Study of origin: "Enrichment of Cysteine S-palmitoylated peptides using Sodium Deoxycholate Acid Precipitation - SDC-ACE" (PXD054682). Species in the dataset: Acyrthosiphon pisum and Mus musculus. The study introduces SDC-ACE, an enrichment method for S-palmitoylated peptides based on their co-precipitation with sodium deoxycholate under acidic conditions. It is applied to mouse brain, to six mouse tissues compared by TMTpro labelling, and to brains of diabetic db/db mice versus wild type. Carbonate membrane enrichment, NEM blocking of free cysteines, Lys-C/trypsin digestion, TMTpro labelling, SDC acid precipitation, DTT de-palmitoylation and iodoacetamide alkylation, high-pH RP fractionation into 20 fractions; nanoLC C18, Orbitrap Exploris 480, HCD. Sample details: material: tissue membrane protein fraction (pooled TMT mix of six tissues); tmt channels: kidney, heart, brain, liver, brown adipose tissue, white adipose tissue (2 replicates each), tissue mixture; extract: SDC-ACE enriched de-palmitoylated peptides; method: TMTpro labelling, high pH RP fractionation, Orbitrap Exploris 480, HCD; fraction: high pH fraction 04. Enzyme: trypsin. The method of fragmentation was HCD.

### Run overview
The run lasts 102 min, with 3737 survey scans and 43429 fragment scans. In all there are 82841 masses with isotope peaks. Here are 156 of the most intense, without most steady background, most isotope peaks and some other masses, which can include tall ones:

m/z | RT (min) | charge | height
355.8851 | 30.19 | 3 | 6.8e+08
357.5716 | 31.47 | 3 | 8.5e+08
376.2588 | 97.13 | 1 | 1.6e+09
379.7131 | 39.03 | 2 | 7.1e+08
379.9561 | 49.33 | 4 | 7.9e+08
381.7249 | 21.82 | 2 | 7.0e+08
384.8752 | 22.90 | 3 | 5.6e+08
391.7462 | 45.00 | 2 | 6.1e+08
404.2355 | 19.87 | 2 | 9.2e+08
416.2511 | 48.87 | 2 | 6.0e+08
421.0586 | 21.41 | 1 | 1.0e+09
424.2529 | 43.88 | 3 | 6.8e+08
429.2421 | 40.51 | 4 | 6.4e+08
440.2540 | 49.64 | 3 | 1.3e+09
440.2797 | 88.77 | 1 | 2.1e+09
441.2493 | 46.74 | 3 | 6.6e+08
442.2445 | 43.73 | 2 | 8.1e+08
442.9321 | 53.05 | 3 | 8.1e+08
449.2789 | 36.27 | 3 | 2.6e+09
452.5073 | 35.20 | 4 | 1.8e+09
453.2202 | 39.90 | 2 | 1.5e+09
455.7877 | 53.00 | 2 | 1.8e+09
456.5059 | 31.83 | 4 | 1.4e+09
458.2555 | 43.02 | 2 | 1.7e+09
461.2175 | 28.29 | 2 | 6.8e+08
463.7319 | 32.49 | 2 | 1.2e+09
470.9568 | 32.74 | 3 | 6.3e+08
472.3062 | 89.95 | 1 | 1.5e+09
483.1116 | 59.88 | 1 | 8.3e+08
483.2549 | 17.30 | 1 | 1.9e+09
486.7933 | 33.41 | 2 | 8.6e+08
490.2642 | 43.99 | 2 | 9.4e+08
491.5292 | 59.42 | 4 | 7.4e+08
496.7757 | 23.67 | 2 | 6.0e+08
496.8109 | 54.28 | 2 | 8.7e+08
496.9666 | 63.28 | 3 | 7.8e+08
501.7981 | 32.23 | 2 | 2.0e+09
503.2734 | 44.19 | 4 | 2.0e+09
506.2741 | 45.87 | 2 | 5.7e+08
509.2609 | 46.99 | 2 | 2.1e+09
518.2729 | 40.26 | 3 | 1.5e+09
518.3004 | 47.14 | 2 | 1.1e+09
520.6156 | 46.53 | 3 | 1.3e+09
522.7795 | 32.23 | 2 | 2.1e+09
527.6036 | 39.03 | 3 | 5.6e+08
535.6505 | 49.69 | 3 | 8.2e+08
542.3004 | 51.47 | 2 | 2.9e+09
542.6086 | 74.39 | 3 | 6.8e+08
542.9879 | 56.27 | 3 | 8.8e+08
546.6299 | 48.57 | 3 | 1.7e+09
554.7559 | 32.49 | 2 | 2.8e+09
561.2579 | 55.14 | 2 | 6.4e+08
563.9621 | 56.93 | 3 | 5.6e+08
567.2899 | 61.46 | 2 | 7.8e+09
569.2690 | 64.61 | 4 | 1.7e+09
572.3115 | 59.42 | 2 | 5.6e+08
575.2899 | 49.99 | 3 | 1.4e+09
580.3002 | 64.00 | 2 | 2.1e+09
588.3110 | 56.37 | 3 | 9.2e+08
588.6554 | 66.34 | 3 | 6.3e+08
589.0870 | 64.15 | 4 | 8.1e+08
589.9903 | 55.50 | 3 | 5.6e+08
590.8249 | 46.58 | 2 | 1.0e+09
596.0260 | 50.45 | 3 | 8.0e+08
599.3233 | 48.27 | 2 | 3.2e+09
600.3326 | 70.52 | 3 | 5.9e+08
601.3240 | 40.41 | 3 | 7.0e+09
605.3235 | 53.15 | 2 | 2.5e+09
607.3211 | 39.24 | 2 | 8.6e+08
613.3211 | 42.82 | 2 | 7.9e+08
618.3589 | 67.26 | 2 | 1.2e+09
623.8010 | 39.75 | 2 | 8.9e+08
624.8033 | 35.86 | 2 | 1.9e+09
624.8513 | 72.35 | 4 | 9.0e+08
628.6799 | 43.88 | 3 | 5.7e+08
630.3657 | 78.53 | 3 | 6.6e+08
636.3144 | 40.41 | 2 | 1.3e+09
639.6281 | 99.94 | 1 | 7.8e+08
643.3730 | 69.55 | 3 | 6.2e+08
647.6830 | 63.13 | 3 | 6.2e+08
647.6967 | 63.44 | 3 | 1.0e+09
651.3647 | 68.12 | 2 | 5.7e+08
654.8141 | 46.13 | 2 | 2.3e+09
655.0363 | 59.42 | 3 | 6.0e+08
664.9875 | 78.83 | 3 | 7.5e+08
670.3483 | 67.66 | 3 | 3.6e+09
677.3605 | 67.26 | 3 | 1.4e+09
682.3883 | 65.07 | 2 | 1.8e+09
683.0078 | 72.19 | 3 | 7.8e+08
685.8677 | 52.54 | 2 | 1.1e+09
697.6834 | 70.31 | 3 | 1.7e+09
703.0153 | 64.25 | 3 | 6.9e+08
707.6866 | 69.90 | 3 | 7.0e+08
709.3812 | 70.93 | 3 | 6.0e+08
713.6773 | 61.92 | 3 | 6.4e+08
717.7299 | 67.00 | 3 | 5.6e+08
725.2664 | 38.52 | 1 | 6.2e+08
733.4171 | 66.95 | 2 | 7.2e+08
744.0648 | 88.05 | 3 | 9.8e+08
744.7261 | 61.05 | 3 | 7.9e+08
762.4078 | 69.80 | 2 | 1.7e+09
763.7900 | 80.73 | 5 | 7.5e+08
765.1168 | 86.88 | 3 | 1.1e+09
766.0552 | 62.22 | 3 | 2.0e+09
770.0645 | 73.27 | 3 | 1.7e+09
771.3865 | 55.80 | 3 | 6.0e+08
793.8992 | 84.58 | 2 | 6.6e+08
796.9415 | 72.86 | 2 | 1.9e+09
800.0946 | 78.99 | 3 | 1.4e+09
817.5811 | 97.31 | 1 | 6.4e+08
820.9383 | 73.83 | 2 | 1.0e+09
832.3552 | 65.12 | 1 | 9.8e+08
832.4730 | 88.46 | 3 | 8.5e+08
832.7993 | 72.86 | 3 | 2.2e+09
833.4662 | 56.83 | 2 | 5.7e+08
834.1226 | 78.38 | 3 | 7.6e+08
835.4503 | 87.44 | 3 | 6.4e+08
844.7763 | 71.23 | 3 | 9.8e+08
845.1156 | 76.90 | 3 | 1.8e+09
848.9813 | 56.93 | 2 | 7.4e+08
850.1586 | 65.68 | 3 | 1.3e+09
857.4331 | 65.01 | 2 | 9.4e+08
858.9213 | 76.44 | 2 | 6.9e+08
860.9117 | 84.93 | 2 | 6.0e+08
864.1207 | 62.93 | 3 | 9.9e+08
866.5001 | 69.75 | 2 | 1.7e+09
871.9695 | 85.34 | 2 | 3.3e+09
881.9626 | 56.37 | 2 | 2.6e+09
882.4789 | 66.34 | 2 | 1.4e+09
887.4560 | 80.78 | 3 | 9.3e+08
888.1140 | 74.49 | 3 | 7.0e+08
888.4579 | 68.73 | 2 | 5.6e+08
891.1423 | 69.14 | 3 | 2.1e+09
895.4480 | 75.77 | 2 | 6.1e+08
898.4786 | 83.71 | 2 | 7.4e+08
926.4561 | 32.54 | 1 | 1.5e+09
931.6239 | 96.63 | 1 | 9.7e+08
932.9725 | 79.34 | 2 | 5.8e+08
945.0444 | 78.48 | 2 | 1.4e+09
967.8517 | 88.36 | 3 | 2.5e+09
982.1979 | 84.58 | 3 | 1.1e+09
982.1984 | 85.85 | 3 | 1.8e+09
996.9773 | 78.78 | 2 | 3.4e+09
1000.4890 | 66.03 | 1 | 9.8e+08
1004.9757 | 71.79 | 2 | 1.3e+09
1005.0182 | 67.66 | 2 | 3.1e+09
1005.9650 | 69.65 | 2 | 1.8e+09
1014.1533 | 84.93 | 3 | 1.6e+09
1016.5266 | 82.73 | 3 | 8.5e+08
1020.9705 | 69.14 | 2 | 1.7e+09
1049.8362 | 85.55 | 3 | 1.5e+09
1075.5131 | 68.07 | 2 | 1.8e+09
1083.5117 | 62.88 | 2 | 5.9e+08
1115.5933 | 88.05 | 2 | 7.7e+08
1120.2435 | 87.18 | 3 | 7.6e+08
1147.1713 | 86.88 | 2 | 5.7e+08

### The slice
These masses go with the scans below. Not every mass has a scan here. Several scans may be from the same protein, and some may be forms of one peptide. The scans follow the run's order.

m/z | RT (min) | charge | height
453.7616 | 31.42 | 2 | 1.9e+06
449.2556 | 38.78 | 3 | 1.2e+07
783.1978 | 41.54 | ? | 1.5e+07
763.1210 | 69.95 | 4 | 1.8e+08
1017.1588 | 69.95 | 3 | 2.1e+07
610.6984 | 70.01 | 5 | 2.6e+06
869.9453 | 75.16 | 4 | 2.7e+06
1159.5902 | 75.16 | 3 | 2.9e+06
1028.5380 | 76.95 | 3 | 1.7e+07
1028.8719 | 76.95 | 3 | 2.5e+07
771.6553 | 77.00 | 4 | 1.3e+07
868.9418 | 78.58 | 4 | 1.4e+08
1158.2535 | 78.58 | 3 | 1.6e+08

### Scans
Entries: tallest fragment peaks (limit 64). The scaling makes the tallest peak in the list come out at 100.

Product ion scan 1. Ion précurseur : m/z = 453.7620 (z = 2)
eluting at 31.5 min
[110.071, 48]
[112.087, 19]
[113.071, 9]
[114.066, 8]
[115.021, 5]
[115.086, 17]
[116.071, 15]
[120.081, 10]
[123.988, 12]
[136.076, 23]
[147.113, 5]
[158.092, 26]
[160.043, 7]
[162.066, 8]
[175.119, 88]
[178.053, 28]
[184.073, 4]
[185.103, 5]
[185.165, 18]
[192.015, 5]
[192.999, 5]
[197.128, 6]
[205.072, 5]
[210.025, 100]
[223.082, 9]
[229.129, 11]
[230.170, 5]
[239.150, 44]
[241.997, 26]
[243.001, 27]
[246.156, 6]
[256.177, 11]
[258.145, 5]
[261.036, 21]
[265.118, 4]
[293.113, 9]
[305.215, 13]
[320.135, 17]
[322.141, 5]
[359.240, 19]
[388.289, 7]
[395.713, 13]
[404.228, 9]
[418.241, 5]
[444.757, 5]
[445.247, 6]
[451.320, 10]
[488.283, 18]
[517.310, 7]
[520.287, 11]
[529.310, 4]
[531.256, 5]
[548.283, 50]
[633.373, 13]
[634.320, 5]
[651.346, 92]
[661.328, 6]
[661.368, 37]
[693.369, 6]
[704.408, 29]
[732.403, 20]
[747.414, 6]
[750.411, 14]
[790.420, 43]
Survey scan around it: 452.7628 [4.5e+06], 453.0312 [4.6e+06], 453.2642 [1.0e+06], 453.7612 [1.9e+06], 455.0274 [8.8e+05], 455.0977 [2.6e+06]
Top hit: VRYELAR (confident, 99%)
Peak identities: 112.087 (Imm-R-NH3) | 136.076 (Imm-Y) | 158.092 (y1-NH3) | 175.119 (y1) | 229.129 (y2-NH3) | 239.150 (b2-NH3) | 246.156 (y2) | 256.177 (b2) | 265.118 (int YE-CO) | 293.113 (int YE) | 359.240 (y3) | 395.713 (y6-NH3²⁺) | 404.228 (y6²⁺) | 444.757 (parent-H2O²⁺) | 445.247 (parent-NH3²⁺) | 488.283 (y4) | 520.287 (a4) | 531.256 (b4-NH3) | 548.283 (b4) | 633.373 (a5) | 634.320 (y5-NH3) | 651.346 (y5) | 661.368 (b5) | 704.408 (a6) | 732.403 (b6) | 790.420 (y6-NH3)

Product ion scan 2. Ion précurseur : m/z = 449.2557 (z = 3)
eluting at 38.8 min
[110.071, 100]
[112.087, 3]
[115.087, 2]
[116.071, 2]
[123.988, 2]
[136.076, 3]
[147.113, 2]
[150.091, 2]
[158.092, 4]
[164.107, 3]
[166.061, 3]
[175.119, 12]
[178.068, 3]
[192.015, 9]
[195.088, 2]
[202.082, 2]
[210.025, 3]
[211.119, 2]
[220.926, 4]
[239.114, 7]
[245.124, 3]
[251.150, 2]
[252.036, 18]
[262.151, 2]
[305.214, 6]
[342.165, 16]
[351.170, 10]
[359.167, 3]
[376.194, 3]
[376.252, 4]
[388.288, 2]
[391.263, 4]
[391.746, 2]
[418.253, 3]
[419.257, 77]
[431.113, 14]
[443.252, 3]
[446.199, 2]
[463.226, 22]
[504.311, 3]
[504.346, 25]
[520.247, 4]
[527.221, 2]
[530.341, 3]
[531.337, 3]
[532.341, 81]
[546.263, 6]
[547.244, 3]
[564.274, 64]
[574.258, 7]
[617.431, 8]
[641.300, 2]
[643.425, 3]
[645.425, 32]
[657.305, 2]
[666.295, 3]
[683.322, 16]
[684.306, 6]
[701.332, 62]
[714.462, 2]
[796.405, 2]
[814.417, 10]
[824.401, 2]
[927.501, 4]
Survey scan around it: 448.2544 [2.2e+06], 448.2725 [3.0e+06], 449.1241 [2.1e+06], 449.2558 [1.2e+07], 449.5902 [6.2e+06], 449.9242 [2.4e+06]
Top hit: (+304.21)-NLIHTSNSR (confident, 99%)
Peak identities: 110.071 (Imm-H) | 112.087 (Imm-R-NH3) | 158.092 (y1-NH3) | 175.119 (y1) | 202.082 (int SN) | 211.119 (int HT-CO) | 239.114 (int HT) | 245.124 (y2-NH3) | 251.150 (int IH) | 262.151 (y2) | 305.214 (whole tag) | 342.165 (y6-H2O²⁺) | 351.170 (y6²⁺) | 359.167 (y3-NH3) | 376.194 (y3) | 391.263 (a1) | 391.746 (b4²⁺) | 419.257 (b1) | 443.252 (parent-H2O³⁺) | 446.199 (y4-NH3) | 463.226 (y4) | 504.346 (a2) | 532.341 (b2) | 546.263 (y5-H2O) | 547.244 (y5-NH3) | 564.274 (y5) | 617.431 (a3) | 645.425 (b3) | 683.322 (y6-H2O) | 684.306 (y6-NH3) | 701.332 (y6) | 796.405 (y7-H2O) | 814.417 (y7) | 927.501 (y8)

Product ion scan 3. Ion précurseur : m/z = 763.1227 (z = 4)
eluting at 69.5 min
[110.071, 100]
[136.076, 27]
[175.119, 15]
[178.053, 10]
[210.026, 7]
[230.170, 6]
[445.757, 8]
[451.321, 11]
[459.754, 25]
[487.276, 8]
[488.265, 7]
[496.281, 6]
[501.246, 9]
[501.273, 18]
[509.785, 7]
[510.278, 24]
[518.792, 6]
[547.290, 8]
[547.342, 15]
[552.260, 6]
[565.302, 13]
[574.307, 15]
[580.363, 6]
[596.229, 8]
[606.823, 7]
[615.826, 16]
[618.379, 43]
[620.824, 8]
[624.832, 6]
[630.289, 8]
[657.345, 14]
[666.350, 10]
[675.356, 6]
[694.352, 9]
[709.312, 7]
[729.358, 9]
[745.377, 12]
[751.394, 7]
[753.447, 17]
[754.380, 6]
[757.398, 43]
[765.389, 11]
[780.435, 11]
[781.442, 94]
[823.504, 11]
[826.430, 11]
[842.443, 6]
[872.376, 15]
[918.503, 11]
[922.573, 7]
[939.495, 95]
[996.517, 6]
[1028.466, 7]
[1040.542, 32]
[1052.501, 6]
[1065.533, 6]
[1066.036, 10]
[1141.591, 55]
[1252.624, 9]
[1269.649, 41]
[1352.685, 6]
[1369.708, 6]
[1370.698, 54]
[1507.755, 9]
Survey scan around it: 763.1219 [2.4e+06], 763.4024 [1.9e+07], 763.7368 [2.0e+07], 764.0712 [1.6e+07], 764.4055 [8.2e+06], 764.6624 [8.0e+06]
Top hit: (+304.21)-HQGSELHFPSVQPSDAGVYIC(+57.02)TC(+57.02)R (fairly confident, 90%)
Peak identities: 110.071 (Imm-H) | 136.076 (Imm-Y) | 175.119 (y1) | 547.290 (b7²⁺) | 596.229 (y4) | 620.824 (b8²⁺) | 709.312 (y5) | 826.430 (b12²⁺) | 872.376 (y6) | 939.495 (b6-NH3) | 1028.466 (y8)
Another precursor seems to contribute: (+304.21)-LEAYHTQTTPLVEYYR (3+), giving 501.246 (y3) | 547.342 (b2) | 618.379 (b3) | 630.289 (y4) | 729.358 (y5) | 781.442 (b4) | 842.443 (y6) | 918.503 (b5) | 1040.542 (y8) | 1141.591 (y9) | 1269.649 (y10) | 1370.698 (y11) | 1507.755 (y12)

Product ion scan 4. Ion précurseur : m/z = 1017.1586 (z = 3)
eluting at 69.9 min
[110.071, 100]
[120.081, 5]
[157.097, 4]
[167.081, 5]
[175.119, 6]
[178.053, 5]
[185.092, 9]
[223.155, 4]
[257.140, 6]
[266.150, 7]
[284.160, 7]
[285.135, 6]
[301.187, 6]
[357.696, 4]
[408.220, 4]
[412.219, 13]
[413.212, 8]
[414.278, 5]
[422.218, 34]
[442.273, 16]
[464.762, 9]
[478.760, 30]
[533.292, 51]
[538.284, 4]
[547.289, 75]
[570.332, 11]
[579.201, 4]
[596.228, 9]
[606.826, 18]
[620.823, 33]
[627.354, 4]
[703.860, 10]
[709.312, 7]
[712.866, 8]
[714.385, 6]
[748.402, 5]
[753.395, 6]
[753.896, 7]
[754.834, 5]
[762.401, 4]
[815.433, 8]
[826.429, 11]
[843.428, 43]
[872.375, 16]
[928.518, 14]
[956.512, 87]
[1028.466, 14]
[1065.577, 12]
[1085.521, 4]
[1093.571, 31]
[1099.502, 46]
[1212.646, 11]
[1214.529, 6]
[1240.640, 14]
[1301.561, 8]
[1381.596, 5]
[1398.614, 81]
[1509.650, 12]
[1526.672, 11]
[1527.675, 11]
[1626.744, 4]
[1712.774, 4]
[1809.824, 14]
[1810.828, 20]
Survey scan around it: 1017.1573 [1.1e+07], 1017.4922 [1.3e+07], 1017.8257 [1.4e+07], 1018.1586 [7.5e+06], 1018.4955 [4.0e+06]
The same neutral mass as scan 3, in a different charge state and at about the same time. The peaks in common include that scan's b7²⁺, b8²⁺, b12²⁺, y1, y4, y5, y6 and y8.
Top hit: (+304.21)-HQGSELHFPSVQPSDAGVYIC(+57.02)TC(+57.02)R (confident, 99%)
Peak identities: 110.071 (Imm-H) | 120.081 (Imm-F) | 157.097 (int GV) | 167.081 (int PS-H2O) | 175.119 (y1) | 185.092 (int PS) | 257.140 (int HF-CO) | 266.150 (int PSV-H2O) | 284.160 (int PSV) | 285.135 (int HF) | 357.696 (b4²⁺) | 412.219 (int PSVQ) | 413.212 (b5-H2O²⁺) | 414.278 (a1) | 422.218 (b5²⁺) | 442.273 (b1) | 478.760 (b6²⁺) | 538.284 (b7-H2O²⁺) | 547.289 (b7²⁺) | 570.332 (b2) | 579.201 (y4-NH3) | 596.228 (y4) | 620.823 (b8²⁺) | 627.354 (b3) | 703.860 (b10-H2O²⁺) | 709.312 (y5) | 712.866 (b10²⁺) | 714.385 (b4) | 753.395 (b11-H2O²⁺) | 753.896 (b11-H2O²⁺ isotope) | 754.834 (y13-H2O²⁺) | 762.401 (b11²⁺) | 815.433 (a5) | 826.429 (b12²⁺) | 843.428 (b5) | 872.375 (y6) | 928.518 (a6) | 956.512 (b6) | 1028.466 (y8) | 1065.577 (a7) | 1093.571 (b7) | 1099.502 (y9) | 1212.646 (a8) | 1214.529 (y10) | 1240.640 (b8) | 1301.561 (y11) | 1381.596 (y12-NH3) | 1398.614 (y12) | 1509.650 (y13-NH3) | 1526.672 (y13) | 1527.675 (y13 isotope) | 1712.774 (y15) | 1809.824 (y16) | 1810.828 (y16 isotope)

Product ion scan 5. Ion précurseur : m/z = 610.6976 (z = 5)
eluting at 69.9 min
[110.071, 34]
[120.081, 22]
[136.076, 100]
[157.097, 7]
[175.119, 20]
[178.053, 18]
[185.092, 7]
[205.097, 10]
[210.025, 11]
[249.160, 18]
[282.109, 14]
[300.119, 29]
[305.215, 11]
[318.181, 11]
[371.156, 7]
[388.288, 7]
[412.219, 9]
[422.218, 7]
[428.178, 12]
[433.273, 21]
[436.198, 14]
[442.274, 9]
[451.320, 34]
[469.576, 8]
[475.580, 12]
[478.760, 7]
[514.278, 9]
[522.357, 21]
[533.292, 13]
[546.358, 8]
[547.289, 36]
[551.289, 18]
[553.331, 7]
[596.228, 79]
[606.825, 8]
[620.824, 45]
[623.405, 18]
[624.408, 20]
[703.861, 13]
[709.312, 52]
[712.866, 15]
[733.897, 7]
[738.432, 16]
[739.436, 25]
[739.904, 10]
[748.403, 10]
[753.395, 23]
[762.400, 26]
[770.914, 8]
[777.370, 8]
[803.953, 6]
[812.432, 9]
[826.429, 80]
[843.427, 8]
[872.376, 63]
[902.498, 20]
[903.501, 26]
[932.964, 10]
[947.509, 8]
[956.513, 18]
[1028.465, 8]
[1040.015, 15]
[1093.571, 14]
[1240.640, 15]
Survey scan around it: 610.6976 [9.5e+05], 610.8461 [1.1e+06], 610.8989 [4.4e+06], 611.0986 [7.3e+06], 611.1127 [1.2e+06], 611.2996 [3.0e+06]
Same neutral mass as scan 4, at another charge and at about the same time. Recurring here: that scan's b10²⁺, b11²⁺, b12²⁺, y1, y4, y5, y6 and y8.
Top hit: (+304.21)-HQGSELHFPSVQPSDAGVYIC(+57.02)TC(+57.02)R (confident, 99%)
Peak identities: 110.071 (Imm-H) | 120.081 (Imm-F) | 136.076 (Imm-Y) | 157.097 (int GV) | 175.119 (y1) | 185.092 (int PS) | 282.109 (int PSD-H2O) | 300.119 (int PSD) | 305.215 (whole tag) | 371.156 (int PSDA) | 412.219 (int PSVQ) | 422.218 (b5²⁺) | 428.178 (y6-NH3²⁺) | 436.198 (y3) | 442.274 (b1) | 475.580 (b10³⁺) | 478.760 (b6²⁺) | 547.289 (b7²⁺) | 551.289 (b12³⁺) | 596.228 (y4) | 620.824 (b8²⁺) | 703.861 (b10-H2O²⁺) | 709.312 (y5) | 712.866 (b10²⁺) | 753.395 (b11-H2O²⁺) | 762.400 (b11²⁺) | 826.429 (b12²⁺) | 843.427 (b5) | 872.376 (y6) | 956.513 (b6) | 1028.465 (y8) | 1040.015 (b17²⁺) | 1093.571 (b7) | 1240.640 (b8)

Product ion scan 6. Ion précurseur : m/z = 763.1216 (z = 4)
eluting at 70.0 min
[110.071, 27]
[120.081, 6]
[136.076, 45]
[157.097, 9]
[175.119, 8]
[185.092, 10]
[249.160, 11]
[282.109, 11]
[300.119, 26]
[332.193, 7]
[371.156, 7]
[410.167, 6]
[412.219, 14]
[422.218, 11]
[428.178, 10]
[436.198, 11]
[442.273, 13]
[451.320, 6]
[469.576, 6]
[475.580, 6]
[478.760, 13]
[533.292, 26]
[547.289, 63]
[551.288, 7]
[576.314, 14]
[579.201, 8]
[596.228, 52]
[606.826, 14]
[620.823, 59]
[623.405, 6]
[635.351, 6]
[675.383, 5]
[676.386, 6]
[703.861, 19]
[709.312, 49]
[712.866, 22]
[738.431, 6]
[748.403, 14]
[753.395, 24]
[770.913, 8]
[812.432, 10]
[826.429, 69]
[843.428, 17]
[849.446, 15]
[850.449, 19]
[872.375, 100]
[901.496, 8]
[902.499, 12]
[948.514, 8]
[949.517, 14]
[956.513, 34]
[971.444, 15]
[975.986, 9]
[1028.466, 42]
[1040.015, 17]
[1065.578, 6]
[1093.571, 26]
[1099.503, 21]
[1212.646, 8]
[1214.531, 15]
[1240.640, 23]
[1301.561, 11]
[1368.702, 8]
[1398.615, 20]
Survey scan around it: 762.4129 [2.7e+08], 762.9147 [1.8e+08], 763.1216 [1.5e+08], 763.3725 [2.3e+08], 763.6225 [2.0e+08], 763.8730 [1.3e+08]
Same neutral mass as scan 4, at another charge and at about the same time. Shared peaks include that scan's y4, y5, y6, y8, y9, y10, y11 and y12.
Top hit: (+304.21)-HQGSELHFPSVQPSDAGVYIC(+57.02)TC(+57.02)R (confident, 99%)
Peak identities: 110.071 (Imm-H) | 120.081 (Imm-F) | 136.076 (Imm-Y) | 157.097 (int GV) | 175.119 (y1) | 185.092 (int PS) | 282.109 (int PSD-H2O) | 300.119 (int PSD) | 371.156 (int PSDA) | 412.219 (int PSVQ) | 422.218 (b5²⁺) | 428.178 (y6-NH3²⁺) | 436.198 (y3) | 442.273 (b1) | 475.580 (b10³⁺) | 478.760 (b6²⁺) | 547.289 (b7²⁺) | 551.288 (b12³⁺) | 579.201 (y4-NH3) | 596.228 (y4) | 620.823 (b8²⁺) | 703.861 (b10-H2O²⁺) | 709.312 (y5) | 712.866 (b10²⁺) | 753.395 (b11-H2O²⁺) | 826.429 (b12²⁺) | 843.428 (b5) | 872.375 (y6) | 956.513 (b6) | 971.444 (y7) | 975.986 (b15²⁺) | 1028.466 (y8) | 1040.015 (b17²⁺) | 1065.578 (a7) | 1093.571 (b7) | 1099.503 (y9) | 1212.646 (a8) | 1214.531 (y10) | 1240.640 (b8) | 1301.561 (y11) | 1398.615 (y12)

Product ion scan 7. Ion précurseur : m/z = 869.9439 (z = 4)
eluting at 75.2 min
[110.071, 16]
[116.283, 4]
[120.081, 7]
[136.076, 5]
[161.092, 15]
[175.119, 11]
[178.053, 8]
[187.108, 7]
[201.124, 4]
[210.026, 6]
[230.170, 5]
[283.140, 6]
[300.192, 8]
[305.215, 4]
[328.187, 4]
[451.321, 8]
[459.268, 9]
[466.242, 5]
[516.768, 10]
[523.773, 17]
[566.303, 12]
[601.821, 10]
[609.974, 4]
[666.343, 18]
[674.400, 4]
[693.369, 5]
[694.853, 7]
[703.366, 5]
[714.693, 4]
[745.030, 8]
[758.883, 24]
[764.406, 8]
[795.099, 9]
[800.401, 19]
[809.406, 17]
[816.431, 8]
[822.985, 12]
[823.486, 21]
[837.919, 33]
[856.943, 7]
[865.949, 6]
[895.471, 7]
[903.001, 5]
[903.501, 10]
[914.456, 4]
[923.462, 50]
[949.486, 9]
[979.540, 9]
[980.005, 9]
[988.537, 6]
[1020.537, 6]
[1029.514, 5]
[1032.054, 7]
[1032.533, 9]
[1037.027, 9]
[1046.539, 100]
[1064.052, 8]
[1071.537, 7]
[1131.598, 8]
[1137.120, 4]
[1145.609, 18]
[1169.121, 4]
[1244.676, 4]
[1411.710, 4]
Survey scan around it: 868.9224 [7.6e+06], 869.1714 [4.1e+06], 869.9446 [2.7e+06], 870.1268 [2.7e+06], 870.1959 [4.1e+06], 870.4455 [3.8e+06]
Top hit: (+304.21)-IESSSSHVAEGQTLDLNC(+57.02)VVPGQAQVTW(+3.99)R (fairly confident, 85%) / something else (doubtful, 15%)
Peak identities: 110.071 (Imm-H) | 175.119 (y1) | 201.124 (int VT) | 283.140 (int PGQ) | 305.215 (whole tag) | 466.242 (y3) | 516.768 (b7²⁺) | 523.773 (y9²⁺) | 566.303 (b8²⁺) | 601.821 (b9²⁺) | 666.343 (b10²⁺) | 693.369 (y5) | 694.853 (b11²⁺) | 758.883 (b12²⁺) | 764.406 (y6) | 800.401 (b13-H2O²⁺) | 809.406 (b13²⁺) | 856.943 (b14-H2O²⁺) | 865.949 (b14²⁺) | 895.471 (b6) | 914.456 (b15-H2O²⁺) | 923.462 (b15²⁺) | 949.486 (y8) | 980.005 (b16²⁺) | 1029.514 (y9-NH3) | 1032.533 (b7) | 1037.027 (b17²⁺) | 1046.539 (y9) | 1131.598 (b8) | 1145.609 (y10) | 1244.676 (y11)

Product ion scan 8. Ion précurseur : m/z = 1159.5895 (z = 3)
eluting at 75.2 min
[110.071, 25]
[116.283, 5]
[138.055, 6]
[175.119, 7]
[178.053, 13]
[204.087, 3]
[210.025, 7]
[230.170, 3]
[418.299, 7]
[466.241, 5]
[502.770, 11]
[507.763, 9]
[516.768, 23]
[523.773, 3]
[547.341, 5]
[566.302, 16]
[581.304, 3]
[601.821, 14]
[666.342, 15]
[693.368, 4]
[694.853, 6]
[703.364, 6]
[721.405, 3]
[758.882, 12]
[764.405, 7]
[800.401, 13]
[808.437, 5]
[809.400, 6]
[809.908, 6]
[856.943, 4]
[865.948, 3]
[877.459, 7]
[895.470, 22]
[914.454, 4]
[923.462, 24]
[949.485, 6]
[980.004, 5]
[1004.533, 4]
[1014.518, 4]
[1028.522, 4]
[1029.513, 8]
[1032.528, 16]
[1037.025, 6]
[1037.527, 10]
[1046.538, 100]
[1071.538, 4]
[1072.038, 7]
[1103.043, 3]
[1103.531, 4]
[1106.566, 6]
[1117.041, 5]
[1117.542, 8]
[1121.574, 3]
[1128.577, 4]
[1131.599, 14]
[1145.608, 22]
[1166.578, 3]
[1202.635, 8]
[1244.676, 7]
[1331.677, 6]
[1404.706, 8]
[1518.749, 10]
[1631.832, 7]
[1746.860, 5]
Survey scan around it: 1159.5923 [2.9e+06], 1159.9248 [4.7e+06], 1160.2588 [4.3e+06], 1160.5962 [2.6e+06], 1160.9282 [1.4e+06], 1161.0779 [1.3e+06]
Same neutral mass as scan 7, at another charge and at about the same time. The peaks in common include that scan's y3, y5, y6, y8, y9, y9²⁺, y10 and y11.
Top hit: (+304.21)-IESSSSHVAEGQTLDLNC(+57.02)VVPGQAQVTW(+3.99)R (fairly confident, 85%) / something else (doubtful, 15%)
Peak identities: 110.071 (Imm-H) | 175.119 (y1) | 418.299 (b1) | 466.241 (y3) | 507.763 (b7-H2O²⁺) | 516.768 (b7²⁺) | 523.773 (y9²⁺) | 547.341 (b2) | 566.302 (b8²⁺) | 581.304 (int PGQAQV) | 601.821 (b9²⁺) | 666.342 (b10²⁺) | 693.368 (y5) | 694.853 (b11²⁺) | 721.405 (b4) | 758.882 (b12²⁺) | 764.405 (y6) | 800.401 (b13-H2O²⁺) | 808.437 (b5) | 809.400 (b13²⁺) | 809.908 (b13²⁺ isotope) | 856.943 (b14-H2O²⁺) | 865.948 (b14²⁺) | 877.459 (b6-H2O) | 895.470 (b6) | 914.454 (b15-H2O²⁺) | 923.462 (b15²⁺) | 949.485 (y8) | 980.004 (b16²⁺) | 1004.533 (a7) | 1014.518 (b7-H2O) | 1028.522 (y9-H2O) | 1029.513 (y9-NH3) | 1032.528 (b7) | 1037.025 (b17²⁺) | 1037.527 (b17²⁺ isotope) | 1046.538 (y9) | 1117.041 (b18²⁺) | 1117.542 (b18²⁺ isotope) | 1128.577 (y10-NH3) | 1131.599 (b8) | 1145.608 (y10) | 1166.578 (b19²⁺) | 1202.635 (b9) | 1244.676 (y11) | 1331.677 (b10) | 1404.706 (y12) | 1518.749 (y13) | 1631.832 (y14) | 1746.860 (y15)

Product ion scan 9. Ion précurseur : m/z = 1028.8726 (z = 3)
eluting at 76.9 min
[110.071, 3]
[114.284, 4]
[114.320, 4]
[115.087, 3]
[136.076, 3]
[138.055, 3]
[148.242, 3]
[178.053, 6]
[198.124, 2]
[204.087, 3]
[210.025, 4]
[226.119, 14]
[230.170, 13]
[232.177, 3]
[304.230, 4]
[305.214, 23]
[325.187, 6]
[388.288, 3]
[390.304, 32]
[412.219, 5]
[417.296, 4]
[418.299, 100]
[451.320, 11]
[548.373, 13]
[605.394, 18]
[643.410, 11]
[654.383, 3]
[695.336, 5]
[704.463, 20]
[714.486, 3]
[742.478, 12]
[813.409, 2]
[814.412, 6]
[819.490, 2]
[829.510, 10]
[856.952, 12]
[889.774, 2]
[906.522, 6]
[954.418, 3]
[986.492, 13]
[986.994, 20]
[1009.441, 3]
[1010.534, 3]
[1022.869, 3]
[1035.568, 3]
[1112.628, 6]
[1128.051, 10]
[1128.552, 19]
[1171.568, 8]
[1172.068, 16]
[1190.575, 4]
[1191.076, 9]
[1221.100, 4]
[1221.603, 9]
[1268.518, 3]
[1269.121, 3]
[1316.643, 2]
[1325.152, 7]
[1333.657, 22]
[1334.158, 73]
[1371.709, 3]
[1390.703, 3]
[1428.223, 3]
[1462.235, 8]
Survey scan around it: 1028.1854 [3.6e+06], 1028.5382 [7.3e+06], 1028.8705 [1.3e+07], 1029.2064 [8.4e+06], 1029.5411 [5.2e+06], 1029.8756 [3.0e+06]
Top hit: (+304.21)-LPQVSPADSGDYVC(+57.02)RVESDVGPK(+304.21) as its M+1 isotope (confident, 99%)
Peak identities: 136.076 (Imm-Y) | 198.124 (int PQ-CO) | 226.119 (int PQ) | 305.214 (whole tag) | 325.187 (int PQV) | 390.304 (a1) | 412.219 (int PQVS) | 418.299 (b1) | 451.320 (y1) | 548.373 (y2) | 605.394 (y3) | 643.410 (b3) | 704.463 (y4) | 714.486 (a4) | 742.478 (b4) | 819.490 (y5) | 829.510 (b5) | 856.952 (y12²⁺) | 906.522 (y6) | 986.492 (y15²⁺) | 986.994 (y15²⁺ isotope) | 1022.869 (parent-NH3³⁺) | 1035.568 (y7) | 1112.628 (b8) | 1128.051 (y18²⁺) | 1128.552 (y18²⁺ isotope) | 1171.568 (y19²⁺) | 1172.068 (y19²⁺ isotope) | 1190.575 (b19²⁺) | 1191.076 (b19²⁺ isotope) | 1221.100 (y20²⁺) | 1221.603 (y20²⁺ isotope) | 1325.152 (y22-NH3²⁺) | 1333.657 (y22²⁺) | 1334.158 (y22²⁺ isotope) | 1371.709 (b11)

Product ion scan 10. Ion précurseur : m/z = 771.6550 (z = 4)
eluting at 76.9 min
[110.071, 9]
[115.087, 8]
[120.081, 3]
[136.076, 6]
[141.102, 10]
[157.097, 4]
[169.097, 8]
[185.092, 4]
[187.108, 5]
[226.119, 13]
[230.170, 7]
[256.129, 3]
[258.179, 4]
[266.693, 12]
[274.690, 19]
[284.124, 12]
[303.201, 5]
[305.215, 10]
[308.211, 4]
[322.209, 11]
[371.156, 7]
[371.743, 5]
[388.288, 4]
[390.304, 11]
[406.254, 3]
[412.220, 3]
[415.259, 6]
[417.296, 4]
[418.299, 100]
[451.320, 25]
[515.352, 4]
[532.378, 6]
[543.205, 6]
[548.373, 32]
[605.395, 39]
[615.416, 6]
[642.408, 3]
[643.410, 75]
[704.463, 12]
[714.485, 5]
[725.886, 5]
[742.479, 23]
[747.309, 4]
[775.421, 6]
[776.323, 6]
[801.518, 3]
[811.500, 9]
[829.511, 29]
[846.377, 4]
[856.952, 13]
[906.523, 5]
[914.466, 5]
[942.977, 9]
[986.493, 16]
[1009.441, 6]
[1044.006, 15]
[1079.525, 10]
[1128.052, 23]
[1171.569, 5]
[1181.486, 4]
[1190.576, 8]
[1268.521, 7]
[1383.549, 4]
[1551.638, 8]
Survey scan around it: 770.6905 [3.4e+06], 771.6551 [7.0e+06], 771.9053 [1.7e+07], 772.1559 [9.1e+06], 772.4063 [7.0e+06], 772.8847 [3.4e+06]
Top hit: (+304.21)-LPQVSPADSGDYVC(+57.02)RVESDVGPK(+304.21) (confident, 99%)
Peak identities: 136.076 (Imm-Y) | 141.102 (int PA-CO) | 157.097 (int VG) | 169.097 (int PA) | 185.092 (int SP) | 187.108 (int VS) | 226.119 (int PQ) | 256.129 (int SPA) | 274.690 (y2²⁺) | 284.124 (int PAD) | 303.201 (y3²⁺) | 305.215 (whole tag) | 371.156 (int SPAD) | 390.304 (a1) | 412.220 (int PQVS) | 418.299 (b1) | 451.320 (y1) | 515.352 (b2) | 543.205 (int PADSGD) | 548.373 (y2) | 605.395 (y3) | 615.416 (a3) | 643.410 (b3) | 704.463 (y4) | 714.485 (a4) | 725.886 (y10²⁺) | 742.479 (b4) | 775.421 (y11²⁺) | 801.518 (a5) | 811.500 (b5-H2O) | 829.511 (b5) | 856.952 (y12²⁺) | 906.523 (y6) | 914.466 (y13²⁺) | 942.977 (y14²⁺) | 986.493 (y15²⁺) | 1044.006 (y16²⁺) | 1079.525 (y17²⁺) | 1128.052 (y18²⁺) | 1171.569 (y19²⁺) | 1190.576 (b19²⁺)

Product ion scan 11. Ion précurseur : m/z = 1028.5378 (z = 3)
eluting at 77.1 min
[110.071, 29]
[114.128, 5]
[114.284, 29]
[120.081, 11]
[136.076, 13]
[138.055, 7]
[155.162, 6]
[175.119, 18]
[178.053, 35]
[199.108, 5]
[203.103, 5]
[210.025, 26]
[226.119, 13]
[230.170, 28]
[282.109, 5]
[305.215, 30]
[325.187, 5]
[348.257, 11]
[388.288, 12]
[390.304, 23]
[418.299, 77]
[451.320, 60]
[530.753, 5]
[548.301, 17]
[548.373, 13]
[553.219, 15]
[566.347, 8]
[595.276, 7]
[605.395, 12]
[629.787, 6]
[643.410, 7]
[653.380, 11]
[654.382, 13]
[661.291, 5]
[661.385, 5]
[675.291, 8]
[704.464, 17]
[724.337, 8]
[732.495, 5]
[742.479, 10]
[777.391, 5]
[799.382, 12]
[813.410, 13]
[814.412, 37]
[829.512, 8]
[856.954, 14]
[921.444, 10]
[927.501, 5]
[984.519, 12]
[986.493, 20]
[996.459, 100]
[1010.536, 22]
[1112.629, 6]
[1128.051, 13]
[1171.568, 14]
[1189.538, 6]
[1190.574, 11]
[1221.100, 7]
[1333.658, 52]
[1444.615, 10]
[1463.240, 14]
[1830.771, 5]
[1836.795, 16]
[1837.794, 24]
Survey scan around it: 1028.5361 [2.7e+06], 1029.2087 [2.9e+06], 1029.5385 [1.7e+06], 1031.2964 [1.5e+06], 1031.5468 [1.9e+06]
The same neutral mass as scan 10, in a different charge state and at about the same time. The peaks in common include scan 10's y1, y2, y3, y4, y12²⁺, y15²⁺, y18²⁺ and y19²⁺.
Top hit: (+304.21)-LPQVSPADSGDYVC(+57.02)RVESDVGPK(+304.21) (fairly confident, 90%)
Peak identities: 136.076 (Imm-Y) | 305.215 (whole tag) | 325.187 (int PQV) | 390.304 (a1) | 418.299 (b1) | 451.320 (y1) | 548.373 (y2) | 605.395 (y3) | 643.410 (b3) | 704.464 (y4) | 742.479 (b4) | 829.512 (b5) | 856.954 (y12²⁺) | 986.493 (y15²⁺) | 1112.629 (b8) | 1128.051 (y18²⁺) | 1171.568 (y19²⁺) | 1190.574 (b19²⁺) | 1221.100 (y20²⁺) | 1333.658 (y22²⁺)

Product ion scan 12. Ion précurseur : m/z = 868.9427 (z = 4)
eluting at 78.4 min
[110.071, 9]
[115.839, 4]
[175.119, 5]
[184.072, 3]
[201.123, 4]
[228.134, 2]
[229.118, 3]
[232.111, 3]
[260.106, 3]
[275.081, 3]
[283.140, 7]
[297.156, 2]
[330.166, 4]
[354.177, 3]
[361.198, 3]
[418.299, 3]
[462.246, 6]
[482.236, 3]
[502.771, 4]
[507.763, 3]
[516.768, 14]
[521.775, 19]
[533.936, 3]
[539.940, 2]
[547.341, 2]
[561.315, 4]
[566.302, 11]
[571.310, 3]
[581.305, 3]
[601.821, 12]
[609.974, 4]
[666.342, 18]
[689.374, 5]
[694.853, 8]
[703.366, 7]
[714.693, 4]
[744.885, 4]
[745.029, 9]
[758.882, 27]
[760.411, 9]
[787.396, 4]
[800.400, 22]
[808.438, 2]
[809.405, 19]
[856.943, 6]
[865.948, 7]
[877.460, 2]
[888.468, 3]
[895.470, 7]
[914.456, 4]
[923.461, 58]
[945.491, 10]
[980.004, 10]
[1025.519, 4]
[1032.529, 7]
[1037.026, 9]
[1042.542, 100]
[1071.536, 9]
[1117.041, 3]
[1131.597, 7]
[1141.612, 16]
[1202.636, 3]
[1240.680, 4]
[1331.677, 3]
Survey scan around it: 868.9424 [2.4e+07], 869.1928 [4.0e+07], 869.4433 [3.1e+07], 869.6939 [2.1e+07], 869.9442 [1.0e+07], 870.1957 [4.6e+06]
Compared with scan 7, the neutral mass is about 4.00 Da lighter. The peaks in common include scan 7's b11²⁺, b12²⁺, b13²⁺, b14²⁺, b15²⁺, b16²⁺, b17²⁺ and y1. Shifted by that mass: scan 7's y3 to 462.246, y5 to 689.374, y6 to 760.411, y8 to 945.491, y9 to 1042.542.
Top hit: (+304.21)-IESSSSHVAEGQTLDLNC(+57.02)VVPGQAQVTWR (confident, 99%)
Peak identities: 110.071 (Imm-H) | 175.119 (y1) | 201.123 (int VT) | 228.134 (int LN) | 229.118 (int LD) | 232.111 (int C(+57.02)V-CO) | 260.106 (int C(+57.02)V) | 275.081 (int NC(+57.02)) | 283.140 (int PGQ) | 330.166 (int TLD) | 354.177 (int PGQA) | 361.198 (y2) | 418.299 (b1) | 462.246 (y3) | 482.236 (int PGQAQ) | 507.763 (b7-H2O²⁺) | 516.768 (b7²⁺) | 521.775 (y9²⁺) | 547.341 (b2) | 561.315 (y4) | 566.302 (b8²⁺) | 571.310 (y10²⁺) | 581.305 (int PGQAQV) | 601.821 (b9²⁺) | 666.342 (b10²⁺) | 689.374 (y5) | 694.853 (b11²⁺) | 758.882 (b12²⁺) | 760.411 (y6) | 800.400 (b13-H2O²⁺) | 808.438 (b5) | 809.405 (b13²⁺) | 856.943 (b14-H2O²⁺) | 865.948 (b14²⁺) | 877.460 (b6-H2O) | 888.468 (y7) | 895.470 (b6) | 914.456 (b15-H2O²⁺) | 923.461 (b15²⁺) | 945.491 (y8) | 980.004 (b16²⁺) | 1025.519 (y9-NH3) | 1032.529 (b7) | 1037.026 (b17²⁺) | 1042.542 (y9) | 1071.536 (y19²⁺) | 1117.041 (b18²⁺) | 1131.597 (b8) | 1141.612 (y10) | 1202.636 (b9) | 1240.680 (y11) | 1331.677 (b10)

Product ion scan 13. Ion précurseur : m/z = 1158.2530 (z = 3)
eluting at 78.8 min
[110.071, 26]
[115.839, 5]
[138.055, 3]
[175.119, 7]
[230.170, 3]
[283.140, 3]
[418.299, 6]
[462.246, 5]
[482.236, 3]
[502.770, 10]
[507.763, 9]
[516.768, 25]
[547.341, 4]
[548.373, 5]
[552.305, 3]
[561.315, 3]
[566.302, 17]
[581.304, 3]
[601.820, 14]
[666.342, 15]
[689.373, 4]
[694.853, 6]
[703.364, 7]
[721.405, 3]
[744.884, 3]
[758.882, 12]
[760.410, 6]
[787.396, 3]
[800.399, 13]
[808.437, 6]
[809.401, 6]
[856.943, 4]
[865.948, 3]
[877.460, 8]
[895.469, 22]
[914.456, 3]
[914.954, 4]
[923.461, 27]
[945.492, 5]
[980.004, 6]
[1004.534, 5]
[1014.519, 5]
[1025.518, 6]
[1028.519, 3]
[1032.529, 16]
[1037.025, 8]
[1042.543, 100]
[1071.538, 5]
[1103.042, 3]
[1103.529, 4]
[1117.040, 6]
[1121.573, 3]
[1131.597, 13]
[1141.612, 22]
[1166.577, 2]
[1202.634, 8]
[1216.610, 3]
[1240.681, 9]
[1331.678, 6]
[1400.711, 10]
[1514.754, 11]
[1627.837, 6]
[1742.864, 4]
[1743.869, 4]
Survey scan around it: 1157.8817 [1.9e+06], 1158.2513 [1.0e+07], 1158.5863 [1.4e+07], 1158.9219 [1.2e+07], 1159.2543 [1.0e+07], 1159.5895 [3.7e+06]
The same neutral mass as scan 12, in a different charge state and at about the same time. The peaks in common include scan 12's y4, y5, y6, y8, y9, y10, y11 and y19²⁺.
Top hit: (+304.21)-IESSSSHVAEGQTLDLNC(+57.02)VVPGQAQVTWR (confident, 99%)
Peak identities: 110.071 (Imm-H) | 175.119 (y1) | 283.140 (int PGQ) | 418.299 (b1) | 462.246 (y3) | 482.236 (int PGQAQ) | 507.763 (b7-H2O²⁺) | 516.768 (b7²⁺) | 547.341 (b2) | 561.315 (y4) | 566.302 (b8²⁺) | 581.304 (int PGQAQV) | 601.820 (b9²⁺) | 666.342 (b10²⁺) | 689.373 (y5) | 694.853 (b11²⁺) | 721.405 (b4) | 758.882 (b12²⁺) | 760.410 (y6) | 800.399 (b13-H2O²⁺) | 808.437 (b5) | 809.401 (b13²⁺) | 856.943 (b14-H2O²⁺) | 865.948 (b14²⁺) | 877.460 (b6-H2O) | 895.469 (b6) | 914.456 (b15-H2O²⁺) | 914.954 (b15-NH3²⁺) | 923.461 (b15²⁺) | 945.492 (y8) | 980.004 (b16²⁺) | 1004.534 (a7) | 1014.519 (b7-H2O) | 1025.518 (y9-NH3) | 1028.519 (b17-NH3²⁺) | 1032.529 (b7) | 1037.025 (b17²⁺) | 1042.543 (y9) | 1071.538 (y19²⁺) | 1117.040 (b18²⁺) | 1131.597 (b8) | 1141.612 (y10) | 1166.577 (b19²⁺) | 1202.634 (b9) | 1240.681 (y11) | 1331.678 (b10) | 1400.711 (y12) | 1514.754 (y13) | 1627.837 (y14) | 1742.864 (y15) | 1743.869 (y15 isotope)

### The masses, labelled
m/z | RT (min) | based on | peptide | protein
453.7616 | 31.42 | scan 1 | VRYELAR | Hspg2
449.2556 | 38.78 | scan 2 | (+304.21)-NLIHTSNSR | Hspg2
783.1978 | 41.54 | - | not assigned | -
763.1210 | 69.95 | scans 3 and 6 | (+304.21)-HQGSELHFPSVQPSDAGVYIC(+57.02)TC(+57.02)R | Hspg2
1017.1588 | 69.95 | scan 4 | (+304.21)-HQGSELHFPSVQPSDAGVYIC(+57.02)TC(+57.02)R | Hspg2
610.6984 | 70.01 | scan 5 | (+304.21)-HQGSELHFPSVQPSDAGVYIC(+57.02)TC(+57.02)R | Hspg2
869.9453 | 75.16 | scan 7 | (+304.21)-IESSSSHVAEGQTLDLNC(+57.02)VVPGQAQVTW(+3.99)R | Hspg2
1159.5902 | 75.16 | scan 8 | (+304.21)-IESSSSHVAEGQTLDLNC(+57.02)VVPGQAQVTW(+3.99)R | Hspg2
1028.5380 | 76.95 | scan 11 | (+304.21)-LPQVSPADSGDYVC(+57.02)RVESDVGPK(+304.21) | Hspg2
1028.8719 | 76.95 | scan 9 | (+304.21)-LPQVSPADSGDYVC(+57.02)RVESDVGPK(+304.21) as its M+1 isotope | Hspg2
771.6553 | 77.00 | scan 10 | (+304.21)-LPQVSPADSGDYVC(+57.02)RVESDVGPK(+304.21) | Hspg2
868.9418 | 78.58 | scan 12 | (+304.21)-IESSSSHVAEGQTLDLNC(+57.02)VVPGQAQVTWR | Hspg2
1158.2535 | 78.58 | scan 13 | (+304.21)-IESSSSHVAEGQTLDLNC(+57.02)VVPGQAQVTWR | Hspg2

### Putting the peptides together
- Scans 1, 2, 3, 4, 5, 6, 7, 8, 9, 10, 11, 12 and 13: 5 peptides of Basement membrane-specific heparan sulfate proteoglycan core protein (Hspg2, E9PZ16). These scans cover residues 618-624, 1725-1757, 2103-2125 and 2155-2183 of its 4383 residues.